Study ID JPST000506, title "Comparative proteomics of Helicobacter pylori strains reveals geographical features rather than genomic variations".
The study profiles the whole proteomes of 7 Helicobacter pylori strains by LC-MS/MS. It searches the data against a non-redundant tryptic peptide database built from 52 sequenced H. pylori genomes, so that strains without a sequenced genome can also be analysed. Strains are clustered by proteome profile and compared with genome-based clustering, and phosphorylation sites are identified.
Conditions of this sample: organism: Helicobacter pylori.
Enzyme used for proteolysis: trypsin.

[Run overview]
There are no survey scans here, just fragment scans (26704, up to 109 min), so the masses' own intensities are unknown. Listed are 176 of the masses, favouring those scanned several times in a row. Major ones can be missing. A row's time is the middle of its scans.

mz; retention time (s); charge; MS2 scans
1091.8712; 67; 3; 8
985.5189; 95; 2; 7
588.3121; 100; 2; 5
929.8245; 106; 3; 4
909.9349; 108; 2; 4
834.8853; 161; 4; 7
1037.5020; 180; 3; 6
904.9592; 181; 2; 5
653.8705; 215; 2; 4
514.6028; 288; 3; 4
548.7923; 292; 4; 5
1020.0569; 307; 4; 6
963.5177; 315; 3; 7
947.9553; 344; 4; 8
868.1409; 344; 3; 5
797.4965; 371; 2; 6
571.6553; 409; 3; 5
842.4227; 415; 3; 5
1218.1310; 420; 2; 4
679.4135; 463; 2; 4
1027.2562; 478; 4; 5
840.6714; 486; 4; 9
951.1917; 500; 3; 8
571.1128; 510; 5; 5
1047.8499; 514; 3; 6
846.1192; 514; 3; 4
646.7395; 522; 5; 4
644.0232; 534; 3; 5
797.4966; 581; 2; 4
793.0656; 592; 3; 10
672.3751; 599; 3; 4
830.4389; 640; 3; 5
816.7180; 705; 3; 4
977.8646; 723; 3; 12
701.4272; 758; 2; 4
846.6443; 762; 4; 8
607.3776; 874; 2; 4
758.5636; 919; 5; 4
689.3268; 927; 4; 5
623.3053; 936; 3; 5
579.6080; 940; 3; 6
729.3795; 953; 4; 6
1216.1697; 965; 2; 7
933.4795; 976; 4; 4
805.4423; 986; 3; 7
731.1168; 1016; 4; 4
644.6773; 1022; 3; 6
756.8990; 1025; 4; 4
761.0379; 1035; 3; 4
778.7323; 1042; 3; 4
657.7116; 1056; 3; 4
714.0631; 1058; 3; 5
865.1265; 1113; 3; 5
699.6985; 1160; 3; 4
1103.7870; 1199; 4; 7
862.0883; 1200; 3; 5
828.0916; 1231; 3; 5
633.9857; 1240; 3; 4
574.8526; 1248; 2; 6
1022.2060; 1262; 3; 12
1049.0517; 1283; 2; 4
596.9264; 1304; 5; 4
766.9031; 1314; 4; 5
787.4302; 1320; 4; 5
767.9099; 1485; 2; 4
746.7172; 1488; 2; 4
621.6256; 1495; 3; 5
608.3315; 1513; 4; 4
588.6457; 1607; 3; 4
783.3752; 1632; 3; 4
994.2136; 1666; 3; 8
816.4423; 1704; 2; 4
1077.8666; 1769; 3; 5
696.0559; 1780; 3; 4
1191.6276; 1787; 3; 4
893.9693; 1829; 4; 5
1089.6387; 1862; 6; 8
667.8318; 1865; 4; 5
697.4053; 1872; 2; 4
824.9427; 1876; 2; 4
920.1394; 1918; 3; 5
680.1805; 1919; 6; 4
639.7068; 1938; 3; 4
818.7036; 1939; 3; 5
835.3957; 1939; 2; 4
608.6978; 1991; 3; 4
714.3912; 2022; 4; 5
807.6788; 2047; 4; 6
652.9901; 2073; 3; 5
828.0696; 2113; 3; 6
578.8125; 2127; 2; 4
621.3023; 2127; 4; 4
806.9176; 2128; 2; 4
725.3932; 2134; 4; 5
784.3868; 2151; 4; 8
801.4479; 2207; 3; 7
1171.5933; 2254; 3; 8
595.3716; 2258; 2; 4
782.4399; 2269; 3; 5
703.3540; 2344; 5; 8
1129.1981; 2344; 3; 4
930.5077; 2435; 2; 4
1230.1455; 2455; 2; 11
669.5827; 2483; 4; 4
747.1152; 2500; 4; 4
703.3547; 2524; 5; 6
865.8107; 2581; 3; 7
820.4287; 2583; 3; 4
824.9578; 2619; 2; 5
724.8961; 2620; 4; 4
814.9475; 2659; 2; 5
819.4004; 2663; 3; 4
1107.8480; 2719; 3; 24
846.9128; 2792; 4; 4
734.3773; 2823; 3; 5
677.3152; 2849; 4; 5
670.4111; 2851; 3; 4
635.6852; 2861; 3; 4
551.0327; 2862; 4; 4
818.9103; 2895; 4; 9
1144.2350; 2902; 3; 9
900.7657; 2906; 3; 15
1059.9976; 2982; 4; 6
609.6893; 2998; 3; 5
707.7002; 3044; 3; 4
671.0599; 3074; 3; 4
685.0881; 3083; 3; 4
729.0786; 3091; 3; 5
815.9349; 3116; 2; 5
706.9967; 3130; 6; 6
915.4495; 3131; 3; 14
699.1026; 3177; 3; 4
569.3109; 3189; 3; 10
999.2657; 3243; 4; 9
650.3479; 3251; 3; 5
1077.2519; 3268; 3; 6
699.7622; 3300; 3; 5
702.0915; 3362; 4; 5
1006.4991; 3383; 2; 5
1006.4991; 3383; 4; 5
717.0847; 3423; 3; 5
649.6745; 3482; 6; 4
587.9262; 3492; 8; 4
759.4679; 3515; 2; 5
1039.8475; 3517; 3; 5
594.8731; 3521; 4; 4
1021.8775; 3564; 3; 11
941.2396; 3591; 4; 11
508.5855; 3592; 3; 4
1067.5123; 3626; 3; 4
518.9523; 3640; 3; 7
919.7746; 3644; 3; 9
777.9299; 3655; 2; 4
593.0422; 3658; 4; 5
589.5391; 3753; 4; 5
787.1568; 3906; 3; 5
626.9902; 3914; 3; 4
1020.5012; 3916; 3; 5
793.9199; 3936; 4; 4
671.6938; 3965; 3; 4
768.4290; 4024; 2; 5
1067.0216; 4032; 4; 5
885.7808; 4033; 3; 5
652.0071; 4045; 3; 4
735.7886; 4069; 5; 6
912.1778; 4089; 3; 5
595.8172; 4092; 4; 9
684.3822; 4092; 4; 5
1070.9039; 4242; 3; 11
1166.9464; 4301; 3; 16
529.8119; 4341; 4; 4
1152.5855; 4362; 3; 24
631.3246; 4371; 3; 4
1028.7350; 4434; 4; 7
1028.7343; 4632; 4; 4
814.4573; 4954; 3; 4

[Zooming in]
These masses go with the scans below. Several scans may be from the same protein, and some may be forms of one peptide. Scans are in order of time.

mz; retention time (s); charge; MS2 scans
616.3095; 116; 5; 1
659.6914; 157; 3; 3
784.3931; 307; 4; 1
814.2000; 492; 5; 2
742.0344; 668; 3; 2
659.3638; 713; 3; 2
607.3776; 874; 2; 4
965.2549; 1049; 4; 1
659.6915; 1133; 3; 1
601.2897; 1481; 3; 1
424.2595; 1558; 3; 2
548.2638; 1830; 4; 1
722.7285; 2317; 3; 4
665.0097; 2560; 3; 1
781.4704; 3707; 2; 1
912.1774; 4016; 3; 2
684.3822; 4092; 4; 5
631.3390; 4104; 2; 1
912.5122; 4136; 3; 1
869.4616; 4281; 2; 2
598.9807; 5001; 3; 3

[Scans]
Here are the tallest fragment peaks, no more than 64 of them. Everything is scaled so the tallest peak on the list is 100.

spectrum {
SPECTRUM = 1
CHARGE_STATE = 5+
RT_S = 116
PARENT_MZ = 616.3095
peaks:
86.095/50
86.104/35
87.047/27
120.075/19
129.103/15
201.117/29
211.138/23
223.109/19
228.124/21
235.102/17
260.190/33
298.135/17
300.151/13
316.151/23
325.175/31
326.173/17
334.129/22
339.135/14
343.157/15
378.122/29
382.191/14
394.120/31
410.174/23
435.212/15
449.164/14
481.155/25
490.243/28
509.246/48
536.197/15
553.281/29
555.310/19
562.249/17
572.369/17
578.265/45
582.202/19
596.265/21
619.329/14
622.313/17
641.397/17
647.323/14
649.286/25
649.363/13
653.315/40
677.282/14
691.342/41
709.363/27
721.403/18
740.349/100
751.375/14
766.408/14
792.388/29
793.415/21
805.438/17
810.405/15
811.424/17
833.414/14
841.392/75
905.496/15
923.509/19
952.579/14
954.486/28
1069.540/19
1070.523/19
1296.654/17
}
Fragment annotation:
mz,ion
740.349,y6
841.392,y7
86.095,immonium L/I
653.315,y5
490.243,y4
954.486,y8
649.286,b6
481.155,SYDD internal
316.151,b3
298.135,b3-18
1296.654,y11
129.103,y1-18
833.414,b8
Plausible peptides:
- LSDFDAIASNHVSITPLNLDLTSYDDLK, 90%
Protein: 5'-nucleotidase SurE (surE, A0ABD7CCJ2)

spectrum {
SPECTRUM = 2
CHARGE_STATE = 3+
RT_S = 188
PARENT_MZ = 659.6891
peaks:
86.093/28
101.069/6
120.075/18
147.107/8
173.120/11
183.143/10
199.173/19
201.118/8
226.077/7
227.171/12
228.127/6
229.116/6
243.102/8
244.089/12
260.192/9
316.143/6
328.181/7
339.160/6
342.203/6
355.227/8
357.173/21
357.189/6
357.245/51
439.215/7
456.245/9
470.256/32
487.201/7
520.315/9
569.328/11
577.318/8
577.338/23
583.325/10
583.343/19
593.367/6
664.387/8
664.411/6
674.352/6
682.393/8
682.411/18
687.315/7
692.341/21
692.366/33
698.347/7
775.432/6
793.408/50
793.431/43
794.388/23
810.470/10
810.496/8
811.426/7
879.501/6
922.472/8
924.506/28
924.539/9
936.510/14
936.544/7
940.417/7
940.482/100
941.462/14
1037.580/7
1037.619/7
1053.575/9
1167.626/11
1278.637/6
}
Fragment annotation:
mz,ion
940.482,y8
357.245,y3
793.408,y7
793.431,b7-17
692.366,y6
470.256,b4
924.506,b8
577.338,y5
357.173,IQD internal
583.343,b5
682.411,b6
227.171,b2
1167.626,y10
810.470,b7
520.315,y4
1053.575,y9
456.245,QDLV internal
260.192,y2
922.472,y8-18
1037.580,b9
101.069,immonium Q
1278.637,y11-17
229.116,DL internal
664.411,b6-18
Plausible peptides:
- IIQDLVQNIFTN[Deamidated]GYPLK, 99%
Protein: 5'-nucleotidase SurE (surE, A0ABD7CCJ2)

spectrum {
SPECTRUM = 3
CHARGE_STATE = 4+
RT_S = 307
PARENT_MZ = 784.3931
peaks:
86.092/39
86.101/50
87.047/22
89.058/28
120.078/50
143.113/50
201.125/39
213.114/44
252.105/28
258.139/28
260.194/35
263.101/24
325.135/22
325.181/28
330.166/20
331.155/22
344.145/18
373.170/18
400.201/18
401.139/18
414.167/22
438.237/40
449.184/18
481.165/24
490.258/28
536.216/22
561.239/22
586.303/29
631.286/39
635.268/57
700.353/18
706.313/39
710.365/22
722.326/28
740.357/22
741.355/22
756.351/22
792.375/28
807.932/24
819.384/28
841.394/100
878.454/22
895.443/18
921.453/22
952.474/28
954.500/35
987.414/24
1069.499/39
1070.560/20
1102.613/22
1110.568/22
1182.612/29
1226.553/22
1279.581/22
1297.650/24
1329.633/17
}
Fragment annotation:
mz,ion
841.394,y7
635.268,b5
706.313,b6
1069.499,y9
260.194,y2
1182.612,y10
490.258,y4
722.326,y6-18
819.384,b7
740.357,y6
921.453,y25(3+)
1279.581,y11-17
330.166,DLT internal
1070.560,y19-18(2+)
344.145,DDL internal
373.170,b3
Plausible peptides:
- [Carbamidomethyl]-LSDFDAIASNHVSITPLNLDLTSYDDLK, 35%
Protein: 5'-nucleotidase SurE (surE, A0ABD7CCJ2), if the peptide is right

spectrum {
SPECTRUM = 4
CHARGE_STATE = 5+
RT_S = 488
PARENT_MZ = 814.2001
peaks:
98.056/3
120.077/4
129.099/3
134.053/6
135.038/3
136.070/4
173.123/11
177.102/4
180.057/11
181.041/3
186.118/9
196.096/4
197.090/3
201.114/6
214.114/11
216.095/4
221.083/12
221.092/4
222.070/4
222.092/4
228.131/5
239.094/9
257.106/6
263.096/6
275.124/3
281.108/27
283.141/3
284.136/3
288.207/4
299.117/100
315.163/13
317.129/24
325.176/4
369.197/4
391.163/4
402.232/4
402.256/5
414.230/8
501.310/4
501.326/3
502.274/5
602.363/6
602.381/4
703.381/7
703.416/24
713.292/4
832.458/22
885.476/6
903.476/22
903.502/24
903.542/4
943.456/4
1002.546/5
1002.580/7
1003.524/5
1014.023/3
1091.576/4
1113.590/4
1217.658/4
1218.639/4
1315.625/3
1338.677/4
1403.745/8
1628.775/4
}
Fragment annotation: no assignments
Plausible peptides: no peptide assigned

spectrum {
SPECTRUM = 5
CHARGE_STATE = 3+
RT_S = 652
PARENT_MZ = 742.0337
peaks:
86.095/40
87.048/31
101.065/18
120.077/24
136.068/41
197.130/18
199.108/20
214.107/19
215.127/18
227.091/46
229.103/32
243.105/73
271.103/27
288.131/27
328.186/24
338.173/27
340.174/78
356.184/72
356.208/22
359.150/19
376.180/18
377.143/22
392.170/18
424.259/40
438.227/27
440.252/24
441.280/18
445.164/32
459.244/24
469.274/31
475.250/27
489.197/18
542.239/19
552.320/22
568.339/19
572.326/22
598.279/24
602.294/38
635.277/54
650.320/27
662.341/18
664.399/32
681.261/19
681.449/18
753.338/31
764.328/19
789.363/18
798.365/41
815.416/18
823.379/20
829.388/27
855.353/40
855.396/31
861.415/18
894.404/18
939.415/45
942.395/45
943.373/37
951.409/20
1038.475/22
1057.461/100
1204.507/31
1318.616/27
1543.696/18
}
Fragment annotation:
mz,ion
243.105,b3
356.184,b4
635.277,y5
942.395,y8
86.095,immonium L/I
855.353,y7
664.399,b7-17
469.274,b5
1204.507,y10
338.173,b4-18
475.250,y4
568.339,b6
359.150,y3-17
376.180,y3
441.280,a5
1543.696,y13
Plausible peptides:
- GANLIVLPELFDSGYC[Carbamidomethyl]VNDK, 99%
Protein: Carbon-nitrogen hydrolase family protein (B0X64_03105, A0A2A6S480)

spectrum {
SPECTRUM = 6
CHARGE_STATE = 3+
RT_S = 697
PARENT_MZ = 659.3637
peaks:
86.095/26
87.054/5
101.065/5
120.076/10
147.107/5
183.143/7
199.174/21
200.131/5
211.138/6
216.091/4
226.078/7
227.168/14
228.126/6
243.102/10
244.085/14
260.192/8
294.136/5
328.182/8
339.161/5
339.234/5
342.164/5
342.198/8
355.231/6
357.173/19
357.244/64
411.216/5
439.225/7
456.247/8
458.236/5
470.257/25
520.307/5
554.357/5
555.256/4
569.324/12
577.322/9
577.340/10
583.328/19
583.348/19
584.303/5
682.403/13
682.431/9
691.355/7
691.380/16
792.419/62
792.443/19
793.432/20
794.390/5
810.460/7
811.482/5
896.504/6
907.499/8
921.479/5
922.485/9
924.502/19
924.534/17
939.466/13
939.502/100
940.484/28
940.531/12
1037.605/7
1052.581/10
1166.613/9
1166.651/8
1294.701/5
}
Against scan 2, this peptide measures about 0.98 Da lighter. Shared peaks include scan 2's b5, b6, b7, b8, y2, y3, y4 and y5. Moved by the same mass: that scan's y6 to 691.380, y7 to 792.419, y8 to 939.502, y9 to 1052.581.
Fragment annotation:
mz,ion
939.502,y8
357.244,y3
792.419,y7
86.095,immonium L/I
470.257,b4
793.432,b7-17
357.173,IQD internal
792.443,b7-18
924.502,b8
583.348,b5
691.380,y6
682.403,b6
1052.581,y9
577.340,y5
1166.613,y10
922.485,y8-17
328.182,DLV internal
907.499,b8-17
1166.651,b10-18
260.192,y2
810.460,b7
1037.605,b9
355.231,b3
339.234,y3-18
87.054,immonium N
520.307,y4
921.479,y8-18
1294.701,y11
Plausible peptides:
- IIQDLVQNIFTNGYPLK, 99%
Protein: 5'-nucleotidase SurE (surE, A0ABD7CCJ2)

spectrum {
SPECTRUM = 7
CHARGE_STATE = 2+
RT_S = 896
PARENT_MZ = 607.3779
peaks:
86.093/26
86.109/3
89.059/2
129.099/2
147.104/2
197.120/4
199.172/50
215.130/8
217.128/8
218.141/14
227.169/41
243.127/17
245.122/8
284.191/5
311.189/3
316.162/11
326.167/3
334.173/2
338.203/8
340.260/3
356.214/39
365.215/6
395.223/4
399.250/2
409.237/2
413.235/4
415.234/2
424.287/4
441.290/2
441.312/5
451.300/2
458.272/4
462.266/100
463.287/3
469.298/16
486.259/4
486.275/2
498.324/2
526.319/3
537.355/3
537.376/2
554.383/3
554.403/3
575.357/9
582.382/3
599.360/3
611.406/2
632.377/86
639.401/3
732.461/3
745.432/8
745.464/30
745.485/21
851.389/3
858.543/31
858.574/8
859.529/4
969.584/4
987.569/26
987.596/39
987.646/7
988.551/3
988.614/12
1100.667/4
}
Fragment annotation:
mz,ion
462.266,y4
632.377,y6
987.596,y9
356.214,b3
858.543,y8
745.464,y7
469.298,b4
316.162,PFA internal
575.357,y5
338.203,b3-18
365.215,y3
1100.667,y10
413.235,ELLG internal
969.584,y9-18
582.382,b5
639.401,b6
451.300,b4-18
611.406,a6
415.234,GLPF internal
Plausible peptides:
- LLELLGLPFAK, 99%
Protein: Large ribosomal subunit protein uL5 (rplE, P56033)

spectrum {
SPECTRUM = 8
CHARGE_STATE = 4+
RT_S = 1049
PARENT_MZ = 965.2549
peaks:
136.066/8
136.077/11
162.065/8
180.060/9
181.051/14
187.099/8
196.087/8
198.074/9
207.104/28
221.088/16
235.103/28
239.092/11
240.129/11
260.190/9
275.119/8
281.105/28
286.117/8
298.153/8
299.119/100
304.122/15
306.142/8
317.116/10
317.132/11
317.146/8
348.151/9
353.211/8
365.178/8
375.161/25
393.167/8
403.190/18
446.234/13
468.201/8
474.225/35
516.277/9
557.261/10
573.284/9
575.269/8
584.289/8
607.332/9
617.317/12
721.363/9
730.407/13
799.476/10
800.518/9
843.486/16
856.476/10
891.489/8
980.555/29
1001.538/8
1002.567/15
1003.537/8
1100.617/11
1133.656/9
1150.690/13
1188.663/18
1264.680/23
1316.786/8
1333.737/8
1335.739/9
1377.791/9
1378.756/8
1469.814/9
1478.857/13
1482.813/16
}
Fragment annotation: no assignments
Plausible peptides: no confident match

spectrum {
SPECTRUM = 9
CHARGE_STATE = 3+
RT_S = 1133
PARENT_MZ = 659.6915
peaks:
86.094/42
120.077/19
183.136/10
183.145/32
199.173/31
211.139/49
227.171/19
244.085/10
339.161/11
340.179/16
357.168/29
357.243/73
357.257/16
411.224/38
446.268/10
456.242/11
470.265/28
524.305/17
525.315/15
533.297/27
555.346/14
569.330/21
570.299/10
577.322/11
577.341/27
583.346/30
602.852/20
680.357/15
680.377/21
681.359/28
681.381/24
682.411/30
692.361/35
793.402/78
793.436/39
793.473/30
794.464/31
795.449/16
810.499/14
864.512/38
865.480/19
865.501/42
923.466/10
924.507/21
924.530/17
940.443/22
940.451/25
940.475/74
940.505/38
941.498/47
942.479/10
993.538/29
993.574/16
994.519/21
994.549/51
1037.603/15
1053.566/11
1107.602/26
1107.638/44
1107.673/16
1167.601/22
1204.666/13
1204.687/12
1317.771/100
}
Same precursor as scan 2, but 16 min later. The peaks in common include scan 2's b9, y3, y5, y6, y7, y8, y9 and y10.
Fragment annotation:
mz,ion
793.402,y7
940.475,y8
357.243,y3
86.094,immonium L/I
793.436,b7-17
692.361,y6
682.411,b6
583.346,b5
470.265,b4
577.341,y5
1167.601,y10
924.507,b8
227.171,b2
1037.603,b9
555.346,a5
456.242,QDLV internal
1053.566,y9
923.466,y8-17
Plausible peptides:
- IIQDLVQNIFTN[Deamidated]GYPLK, 98%
Protein: 5'-nucleotidase SurE (surE, A0ABD7CCJ2)

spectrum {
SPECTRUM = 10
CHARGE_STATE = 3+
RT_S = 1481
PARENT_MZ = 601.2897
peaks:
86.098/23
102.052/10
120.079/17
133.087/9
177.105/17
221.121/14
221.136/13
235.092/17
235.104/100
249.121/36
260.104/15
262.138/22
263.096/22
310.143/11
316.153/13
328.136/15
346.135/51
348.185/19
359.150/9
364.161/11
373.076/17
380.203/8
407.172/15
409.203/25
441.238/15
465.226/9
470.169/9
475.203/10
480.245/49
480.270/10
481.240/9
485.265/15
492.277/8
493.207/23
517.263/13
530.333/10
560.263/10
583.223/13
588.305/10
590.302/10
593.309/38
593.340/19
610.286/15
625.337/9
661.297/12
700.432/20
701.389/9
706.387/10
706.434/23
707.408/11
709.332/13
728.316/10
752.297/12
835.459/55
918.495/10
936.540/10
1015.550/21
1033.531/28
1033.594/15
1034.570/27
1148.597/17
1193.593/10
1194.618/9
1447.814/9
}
Fragment annotation: no assignments
Plausible peptides: no confident match

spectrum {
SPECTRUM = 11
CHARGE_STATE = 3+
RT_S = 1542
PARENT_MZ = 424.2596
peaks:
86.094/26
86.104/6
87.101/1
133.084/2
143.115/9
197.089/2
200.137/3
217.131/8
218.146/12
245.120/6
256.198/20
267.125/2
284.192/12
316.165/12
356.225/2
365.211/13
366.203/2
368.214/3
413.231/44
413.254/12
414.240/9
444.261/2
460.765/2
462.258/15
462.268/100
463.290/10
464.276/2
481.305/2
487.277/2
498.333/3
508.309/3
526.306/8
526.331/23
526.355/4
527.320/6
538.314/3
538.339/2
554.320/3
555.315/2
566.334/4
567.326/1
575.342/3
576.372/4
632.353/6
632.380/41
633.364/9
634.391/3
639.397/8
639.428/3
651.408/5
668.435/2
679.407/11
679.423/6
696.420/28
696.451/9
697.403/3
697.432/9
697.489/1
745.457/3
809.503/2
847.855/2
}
Relative to scan 7, the neutral mass is about 57.02 Da heavier. The peaks in common include that scan's y3, y4, y6 and y7. Shifted by that mass: scan 7's b3 to 413.231, b5 to 639.397, b6 to 696.420.
Fragment annotation:
mz,ion
462.268,y4
413.231,b3
632.380,y6
696.420,b6
86.094,immonium L/I
526.331,b4
256.198,a2
365.211,y3
218.146,y2
284.192,b2
143.115,a1
639.397,b5
575.342,y5
200.137,y2-18
508.309,b4-18
745.457,y7
809.503,b7
Plausible peptides:
- [Carbamidomethyl]-LLELLGLPFAK, 75%
Protein: Large ribosomal subunit protein uL5 (rplE, P56033), if the peptide is right

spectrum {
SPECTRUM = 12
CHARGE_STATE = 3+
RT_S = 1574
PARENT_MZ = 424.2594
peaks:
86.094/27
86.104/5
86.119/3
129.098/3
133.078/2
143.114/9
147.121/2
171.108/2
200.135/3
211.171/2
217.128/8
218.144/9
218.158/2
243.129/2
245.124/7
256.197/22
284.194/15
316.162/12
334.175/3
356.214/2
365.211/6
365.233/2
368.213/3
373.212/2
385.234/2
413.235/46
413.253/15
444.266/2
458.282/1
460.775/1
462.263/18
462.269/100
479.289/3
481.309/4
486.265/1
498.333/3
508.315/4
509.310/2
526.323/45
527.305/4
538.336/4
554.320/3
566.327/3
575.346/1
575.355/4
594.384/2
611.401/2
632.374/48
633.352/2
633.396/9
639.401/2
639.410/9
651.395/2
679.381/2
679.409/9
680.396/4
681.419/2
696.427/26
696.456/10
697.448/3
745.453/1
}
Compared with scan 7, this peptide measures about 57.02 Da heavier. The peaks in common include scan 7's y4, y5, y6 and y7. Shifted by that mass: scan 7's b3 to 413.235, b4 to 526.323, b5 to 639.410, b6 to 696.427.
Fragment annotation:
mz,ion
462.269,y4
632.374,y6
413.235,b3
526.323,b4
86.094,immonium L/I
696.427,b6
284.194,b2
316.162,PFA internal
639.410,b5
575.355,y5
508.315,b4-18
356.214,LEL internal
745.453,y7
Plausible peptides:
- [Carbamidomethyl]-LLELLGLPFAK, 75%
Protein: Large ribosomal subunit protein uL5 (rplE, P56033), if the peptide is right

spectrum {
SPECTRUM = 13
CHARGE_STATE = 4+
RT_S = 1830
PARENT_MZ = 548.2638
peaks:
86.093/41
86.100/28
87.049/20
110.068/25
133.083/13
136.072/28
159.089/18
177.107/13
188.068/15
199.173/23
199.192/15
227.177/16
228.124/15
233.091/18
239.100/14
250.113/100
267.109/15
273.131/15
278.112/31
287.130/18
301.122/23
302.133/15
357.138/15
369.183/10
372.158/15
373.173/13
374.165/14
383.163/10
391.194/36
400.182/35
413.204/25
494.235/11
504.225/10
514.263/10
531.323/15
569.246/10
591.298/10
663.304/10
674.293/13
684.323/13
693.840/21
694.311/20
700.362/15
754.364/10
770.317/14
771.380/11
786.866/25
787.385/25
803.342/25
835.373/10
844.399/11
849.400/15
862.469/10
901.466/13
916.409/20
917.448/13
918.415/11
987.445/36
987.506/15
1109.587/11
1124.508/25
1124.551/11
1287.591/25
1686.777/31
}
Fragment annotation:
mz,ion
391.194,b3
987.445,y8
278.112,b2
1686.777,y13
1124.508,y9
787.385,b6-17
1287.591,y10
786.866,y12(2+)
803.342,y6
693.840,y11(2+)
916.409,y7
159.089,immonium W
374.165,b3-17
674.293,y5
494.235,y8(2+)
514.263,y4
835.373,y13-17(2+)
Plausible peptides:
- NYLLNWVYHALEC[Carbamidomethyl]THEK, 99%
Protein: DnaJ domain protein (HPATCC43504_00458, A0AAD1DC73)

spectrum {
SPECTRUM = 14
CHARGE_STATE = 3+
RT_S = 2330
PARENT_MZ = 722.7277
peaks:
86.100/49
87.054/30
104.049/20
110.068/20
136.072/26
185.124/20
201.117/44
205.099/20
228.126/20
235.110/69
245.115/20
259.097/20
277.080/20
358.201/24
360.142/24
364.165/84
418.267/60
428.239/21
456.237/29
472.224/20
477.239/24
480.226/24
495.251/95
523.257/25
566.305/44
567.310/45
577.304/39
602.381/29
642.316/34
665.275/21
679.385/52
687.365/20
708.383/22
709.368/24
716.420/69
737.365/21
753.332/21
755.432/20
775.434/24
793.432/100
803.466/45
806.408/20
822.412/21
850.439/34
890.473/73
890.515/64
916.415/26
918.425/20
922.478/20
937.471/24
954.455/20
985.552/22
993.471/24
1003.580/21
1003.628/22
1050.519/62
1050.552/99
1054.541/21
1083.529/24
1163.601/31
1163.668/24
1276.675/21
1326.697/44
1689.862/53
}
Fragment annotation:
mz,ion
716.420,y7
1050.519,b10
418.267,y4
803.466,y8
850.439,b8
1163.601,b11
87.054,immonium N
456.237,b4
602.381,y6
775.434,y15-17(2+)
985.552,y10-18
737.365,b7
1003.580,y10
1276.675,b12
Plausible peptides:
- DLNLSGHIAEILSSNAISALK, 99%
Protein: tRNA hydroxylation protein P (trhP, P56113)

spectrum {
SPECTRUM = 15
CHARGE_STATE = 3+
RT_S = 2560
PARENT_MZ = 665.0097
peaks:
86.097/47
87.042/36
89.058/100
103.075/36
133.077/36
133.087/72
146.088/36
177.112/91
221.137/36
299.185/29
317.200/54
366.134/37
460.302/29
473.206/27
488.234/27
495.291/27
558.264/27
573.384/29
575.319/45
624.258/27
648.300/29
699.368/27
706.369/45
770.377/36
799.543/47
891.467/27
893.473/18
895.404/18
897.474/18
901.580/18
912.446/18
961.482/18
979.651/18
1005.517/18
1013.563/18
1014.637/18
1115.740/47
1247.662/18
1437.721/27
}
Fragment annotation: no assignments
Plausible peptides: not identified

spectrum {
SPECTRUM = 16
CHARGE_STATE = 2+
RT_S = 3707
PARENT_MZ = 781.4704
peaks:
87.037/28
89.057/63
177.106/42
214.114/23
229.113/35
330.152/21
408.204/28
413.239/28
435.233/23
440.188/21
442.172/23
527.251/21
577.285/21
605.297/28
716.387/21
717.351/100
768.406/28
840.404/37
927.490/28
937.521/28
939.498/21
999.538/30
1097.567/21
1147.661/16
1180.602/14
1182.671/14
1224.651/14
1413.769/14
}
Fragment annotation: no assignments
Plausible peptides: unassigned

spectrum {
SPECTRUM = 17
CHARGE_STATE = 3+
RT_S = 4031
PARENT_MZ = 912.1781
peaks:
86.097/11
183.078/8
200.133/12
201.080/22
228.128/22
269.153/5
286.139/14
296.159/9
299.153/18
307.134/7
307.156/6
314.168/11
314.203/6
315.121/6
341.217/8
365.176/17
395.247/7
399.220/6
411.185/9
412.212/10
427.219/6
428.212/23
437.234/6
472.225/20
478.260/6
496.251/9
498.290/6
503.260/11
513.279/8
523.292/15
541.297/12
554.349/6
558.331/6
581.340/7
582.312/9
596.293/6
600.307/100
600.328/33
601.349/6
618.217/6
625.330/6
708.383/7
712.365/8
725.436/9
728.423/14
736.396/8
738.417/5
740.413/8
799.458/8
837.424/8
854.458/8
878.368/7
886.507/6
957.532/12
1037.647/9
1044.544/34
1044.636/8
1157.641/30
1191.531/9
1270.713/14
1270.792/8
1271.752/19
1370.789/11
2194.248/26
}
Fragment annotation:
mz,ion
600.307,y5
1044.544,y10
1157.641,y11
2194.248,y21
428.212,b4
523.292,b5-18
728.423,y6
1270.713,y12
286.139,GLD internal
541.297,b5
957.532,y9
503.260,y4
86.097,immonium L/I
314.168,b3
296.159,b3-18
411.185,b4-17
183.078,b2-18
341.217,LNI internal
799.458,y7
837.424,b8-17
399.220,LGLD internal
Plausible peptides:
- EALNIAQNLGLDLVLISASAKPPVC[Carbamidomethyl]K, 90%
Protein: a variant or close relative of Translation initiation factor IF-3 (infC, P55973)

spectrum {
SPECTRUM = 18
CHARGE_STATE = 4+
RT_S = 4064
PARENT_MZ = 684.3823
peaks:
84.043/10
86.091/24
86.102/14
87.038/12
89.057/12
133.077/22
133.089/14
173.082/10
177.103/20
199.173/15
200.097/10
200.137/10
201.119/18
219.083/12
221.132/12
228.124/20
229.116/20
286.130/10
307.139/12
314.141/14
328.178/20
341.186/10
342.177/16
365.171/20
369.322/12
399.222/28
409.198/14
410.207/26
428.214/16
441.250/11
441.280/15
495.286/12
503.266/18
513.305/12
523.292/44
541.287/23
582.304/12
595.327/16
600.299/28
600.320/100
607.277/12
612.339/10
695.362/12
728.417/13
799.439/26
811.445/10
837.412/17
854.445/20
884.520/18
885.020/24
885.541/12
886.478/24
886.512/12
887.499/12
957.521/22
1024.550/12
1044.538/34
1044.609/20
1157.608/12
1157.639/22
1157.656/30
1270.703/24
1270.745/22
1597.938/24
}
Same neutral mass as scan 17, at another charge. Recurring here: that scan's y4, y5, y6, y7, y9, y10, y11 and y12.
Fragment annotation:
mz,ion
600.320,y5
523.292,b5-18
1044.538,y10
399.222,LGLD internal
410.207,b4-18
799.439,y7
1270.703,y12
885.020,y17(2+) isotope
886.478,y8
1157.639,y11
957.521,y9
854.445,b8
884.520,y17(2+)
503.266,y4
837.412,b8-17
428.214,b4
728.417,y6
1024.550,b10
307.139,y2
612.339,b6
Plausible peptides:
- EALNIAQNLGLDLVLISASAKPPVC[Carbamidomethyl]K, 99%
Protein: a variant or close relative of Translation initiation factor IF-3 (infC, P55973)

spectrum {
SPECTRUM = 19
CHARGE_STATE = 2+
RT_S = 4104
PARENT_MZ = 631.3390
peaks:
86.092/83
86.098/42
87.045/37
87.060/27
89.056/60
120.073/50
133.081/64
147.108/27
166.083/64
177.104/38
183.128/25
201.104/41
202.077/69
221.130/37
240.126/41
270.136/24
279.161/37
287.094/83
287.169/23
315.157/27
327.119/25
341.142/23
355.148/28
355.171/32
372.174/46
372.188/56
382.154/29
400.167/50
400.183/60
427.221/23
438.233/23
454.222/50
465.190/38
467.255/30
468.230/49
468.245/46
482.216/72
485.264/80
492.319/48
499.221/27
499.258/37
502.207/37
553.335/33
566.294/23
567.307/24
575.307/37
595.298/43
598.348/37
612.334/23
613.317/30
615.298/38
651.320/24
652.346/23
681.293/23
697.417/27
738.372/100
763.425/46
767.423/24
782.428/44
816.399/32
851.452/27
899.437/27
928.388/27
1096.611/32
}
Fragment annotation:
mz,ion
287.094,b3
482.216,b5-17
166.083,y1
400.183,b4
763.425,y7
782.428,b8
595.298,b6-17
86.098,immonium L/I
499.258,b5
575.307,y5-18
1096.611,b11
851.452,b9-18
612.334,b6
Plausible peptides:
- DGNLVIGLSNIF, 98%
Protein: Disulfide isomerase (BB468_05065, A0AB36S394)

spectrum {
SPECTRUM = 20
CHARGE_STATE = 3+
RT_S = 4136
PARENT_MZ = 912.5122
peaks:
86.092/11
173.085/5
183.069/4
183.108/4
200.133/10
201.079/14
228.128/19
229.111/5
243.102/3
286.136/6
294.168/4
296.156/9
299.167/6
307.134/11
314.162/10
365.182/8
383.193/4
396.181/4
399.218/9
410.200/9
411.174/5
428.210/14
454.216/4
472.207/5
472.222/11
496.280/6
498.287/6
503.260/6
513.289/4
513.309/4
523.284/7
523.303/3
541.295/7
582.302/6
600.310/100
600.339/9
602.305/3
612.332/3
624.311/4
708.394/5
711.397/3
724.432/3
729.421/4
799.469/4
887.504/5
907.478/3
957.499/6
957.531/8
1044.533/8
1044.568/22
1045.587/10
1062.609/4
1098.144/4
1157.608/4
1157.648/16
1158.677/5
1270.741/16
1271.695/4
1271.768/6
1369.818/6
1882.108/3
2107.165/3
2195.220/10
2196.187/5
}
Fragment annotation:
mz,ion
600.310,y5
1044.568,y10
1270.741,y12
1157.648,y11
428.210,b4
2195.220,y21
410.200,b4-18
296.156,b3-18
957.531,y9
523.284,b5-18
541.295,b5
503.260,y4
1062.609,y20(2+)
513.309,a5
454.216,PPVC[Carbamidomethyl] internal
612.332,b6
2107.165,y20-17
711.397,y6-17
Plausible peptides:
- EALNIAQN[Deamidated]LGLDLVLISASAKPPVC[Carbamidomethyl]K, 45%
- EALNIAQNLGLDLVLISASAKPPVC[Carbamidomethyl]K picked at isotope +1, 35%
- EALNIAQ[Deamidated]NLGLDLVLISASAKPPVC[Carbamidomethyl]K, 5%
Protein: a variant or close relative of Translation initiation factor IF-3 (infC, P55973)

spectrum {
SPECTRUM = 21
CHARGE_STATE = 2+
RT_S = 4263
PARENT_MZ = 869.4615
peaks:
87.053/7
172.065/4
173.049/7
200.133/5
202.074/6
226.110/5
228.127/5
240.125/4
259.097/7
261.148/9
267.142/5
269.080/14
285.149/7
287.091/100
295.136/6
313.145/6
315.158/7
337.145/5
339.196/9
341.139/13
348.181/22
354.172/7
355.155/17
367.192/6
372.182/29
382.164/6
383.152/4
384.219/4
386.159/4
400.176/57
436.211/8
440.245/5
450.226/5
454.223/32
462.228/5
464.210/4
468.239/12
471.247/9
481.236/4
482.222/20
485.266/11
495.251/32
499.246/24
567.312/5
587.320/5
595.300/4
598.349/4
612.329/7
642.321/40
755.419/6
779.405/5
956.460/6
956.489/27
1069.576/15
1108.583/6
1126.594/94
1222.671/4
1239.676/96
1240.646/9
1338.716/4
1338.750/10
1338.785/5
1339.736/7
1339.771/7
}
Compared with scan 19, the neutral mass is about 476.24 Da heavier. Recurring here: that scan's b4, b5 and b6. Moved by the same mass: that scan's y1 to 642.321 (y5 here), y7 to 1239.676 (y11 here).
Fragment annotation:
mz,ion
1239.676,y11
1126.594,y10
400.176,b4
642.321,y5
495.251,y4
956.489,y8
499.246,b5
348.181,y3
482.222,b5-17
1069.576,y9
1338.750,y12
612.329,b6
1108.583,y10-18
755.419,y6
383.152,b4-17
595.300,b6-17
481.236,b5-18
Plausible peptides:
- DGNLVIGLSNIFFSNK, 99%
Protein: Disulfide isomerase (BB468_05065, A0AB36S394)

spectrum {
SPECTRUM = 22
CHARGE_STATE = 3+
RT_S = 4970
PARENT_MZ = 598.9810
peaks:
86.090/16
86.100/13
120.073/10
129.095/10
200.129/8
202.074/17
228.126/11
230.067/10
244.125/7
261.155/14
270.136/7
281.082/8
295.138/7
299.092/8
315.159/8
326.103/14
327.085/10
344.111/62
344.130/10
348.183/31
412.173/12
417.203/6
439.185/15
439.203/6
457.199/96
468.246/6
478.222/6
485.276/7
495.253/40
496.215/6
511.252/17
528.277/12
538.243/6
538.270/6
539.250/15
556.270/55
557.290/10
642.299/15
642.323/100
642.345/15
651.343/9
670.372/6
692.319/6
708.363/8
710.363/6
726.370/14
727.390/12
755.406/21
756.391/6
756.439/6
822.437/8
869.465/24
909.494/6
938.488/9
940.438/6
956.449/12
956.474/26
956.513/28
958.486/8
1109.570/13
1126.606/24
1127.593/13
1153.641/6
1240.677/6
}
Relative to scan 21, this peptide measures about 57.01 Da heavier. Recurring here: scan 21's y3, y4, y5, y6, y8 and y10. Shifted by that mass: scan 21's b4 to 457.199, b5 to 556.270.
Fragment annotation:
mz,ion
642.323,y5
457.199,b4
556.270,b5
495.253,y4
348.183,y3
956.474,y8
869.465,y7
1126.606,y10
755.406,y6
439.185,b4-18
539.250,b5-17
261.155,y2
326.103,b3-18
726.370,b7
1109.570,y10-17
528.277,a5
938.488,y8-18
651.343,b6-18
708.363,b7-18
822.437,b8-17
244.125,y2-17
478.222,y4-17
1153.641,b11
496.215,FFSN internal
538.270,b5-18
Plausible peptides:
- [Carbamidomethyl]-DGNLVIGLSNIFFSNK, 55%
- D[Carbamidomethyl]GNLVIGLSNIFFSNK, 15%
Protein: Disulfide isomerase (BB468_05065, A0AB36S394), if the peptide is right

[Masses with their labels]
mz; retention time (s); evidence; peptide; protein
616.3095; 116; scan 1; LSDFDAIASNHVSITPLNLDLTSYDDLK; surE
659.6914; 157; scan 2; IIQDLVQNIFTN[Deamidated]GYPLK; surE
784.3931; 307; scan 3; [Carbamidomethyl]-LSDFDAIASNHVSITPLNLDLTSYDDLK (only a guess); surE, if the peptide is right
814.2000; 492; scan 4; no label; -
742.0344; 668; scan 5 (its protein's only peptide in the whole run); GANLIVLPELFDSGYC[Carbamidomethyl]VNDK; Carbon-nitrogen hydrolase family protein (A0A2A6S480) (rests on one peptide)
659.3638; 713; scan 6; IIQDLVQNIFTNGYPLK; surE
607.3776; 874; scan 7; LLELLGLPFAK; rplE
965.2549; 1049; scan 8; no label; -
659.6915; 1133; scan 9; IIQDLVQNIFTN[Deamidated]GYPLK; surE
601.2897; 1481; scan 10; no label; -
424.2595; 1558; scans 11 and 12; [Carbamidomethyl]-LLELLGLPFAK (uncertain); rplE, if the peptide is right
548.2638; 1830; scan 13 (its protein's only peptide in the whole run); NYLLNWVYHALEC[Carbamidomethyl]THEK; DnaJ domain protein (A0AAD1DC73) (rests on one peptide)
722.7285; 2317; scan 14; DLNLSGHIAEILSSNAISALK; trhP
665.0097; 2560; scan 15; no label; -
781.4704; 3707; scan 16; no label; -
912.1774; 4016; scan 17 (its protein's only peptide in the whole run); EALNIAQNLGLDLVLISASAKPPVC[Carbamidomethyl]K; a variant or close relative of infC (rests on one peptide)
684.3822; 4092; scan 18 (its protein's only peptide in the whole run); EALNIAQNLGLDLVLISASAKPPVC[Carbamidomethyl]K; a variant or close relative of infC (rests on one peptide)
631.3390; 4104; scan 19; DGNLVIGLSNIF; Disulfide isomerase (A0AB36S394)
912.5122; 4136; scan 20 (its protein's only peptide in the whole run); EALNIAQN[Deamidated]LGLDLVLISASAKPPVC[Carbamidomethyl]K (modification uncertain); a variant or close relative of infC (rests on one peptide)
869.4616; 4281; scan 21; DGNLVIGLSNIFFSNK; Disulfide isomerase (A0AB36S394)
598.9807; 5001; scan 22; [Carbamidomethyl]-DGNLVIGLSNIFFSNK (uncertain); Disulfide isomerase (A0AB36S394), if the peptide is right

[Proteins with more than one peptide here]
- Scans 1, 2, 6 and 9: 2 peptides of 5'-nucleotidase SurE (surE, A0ABD7CCJ2). These scans cover residues 149-165 and 229-256 of its 267 residues. Scan 3 may belong here too.
- Scans 19 and 21: 2 peptides of Disulfide isomerase (BB468_05065, A0AB36S394). These scans cover residues 82-97 of its 265 residues. Scan 22 may belong here too.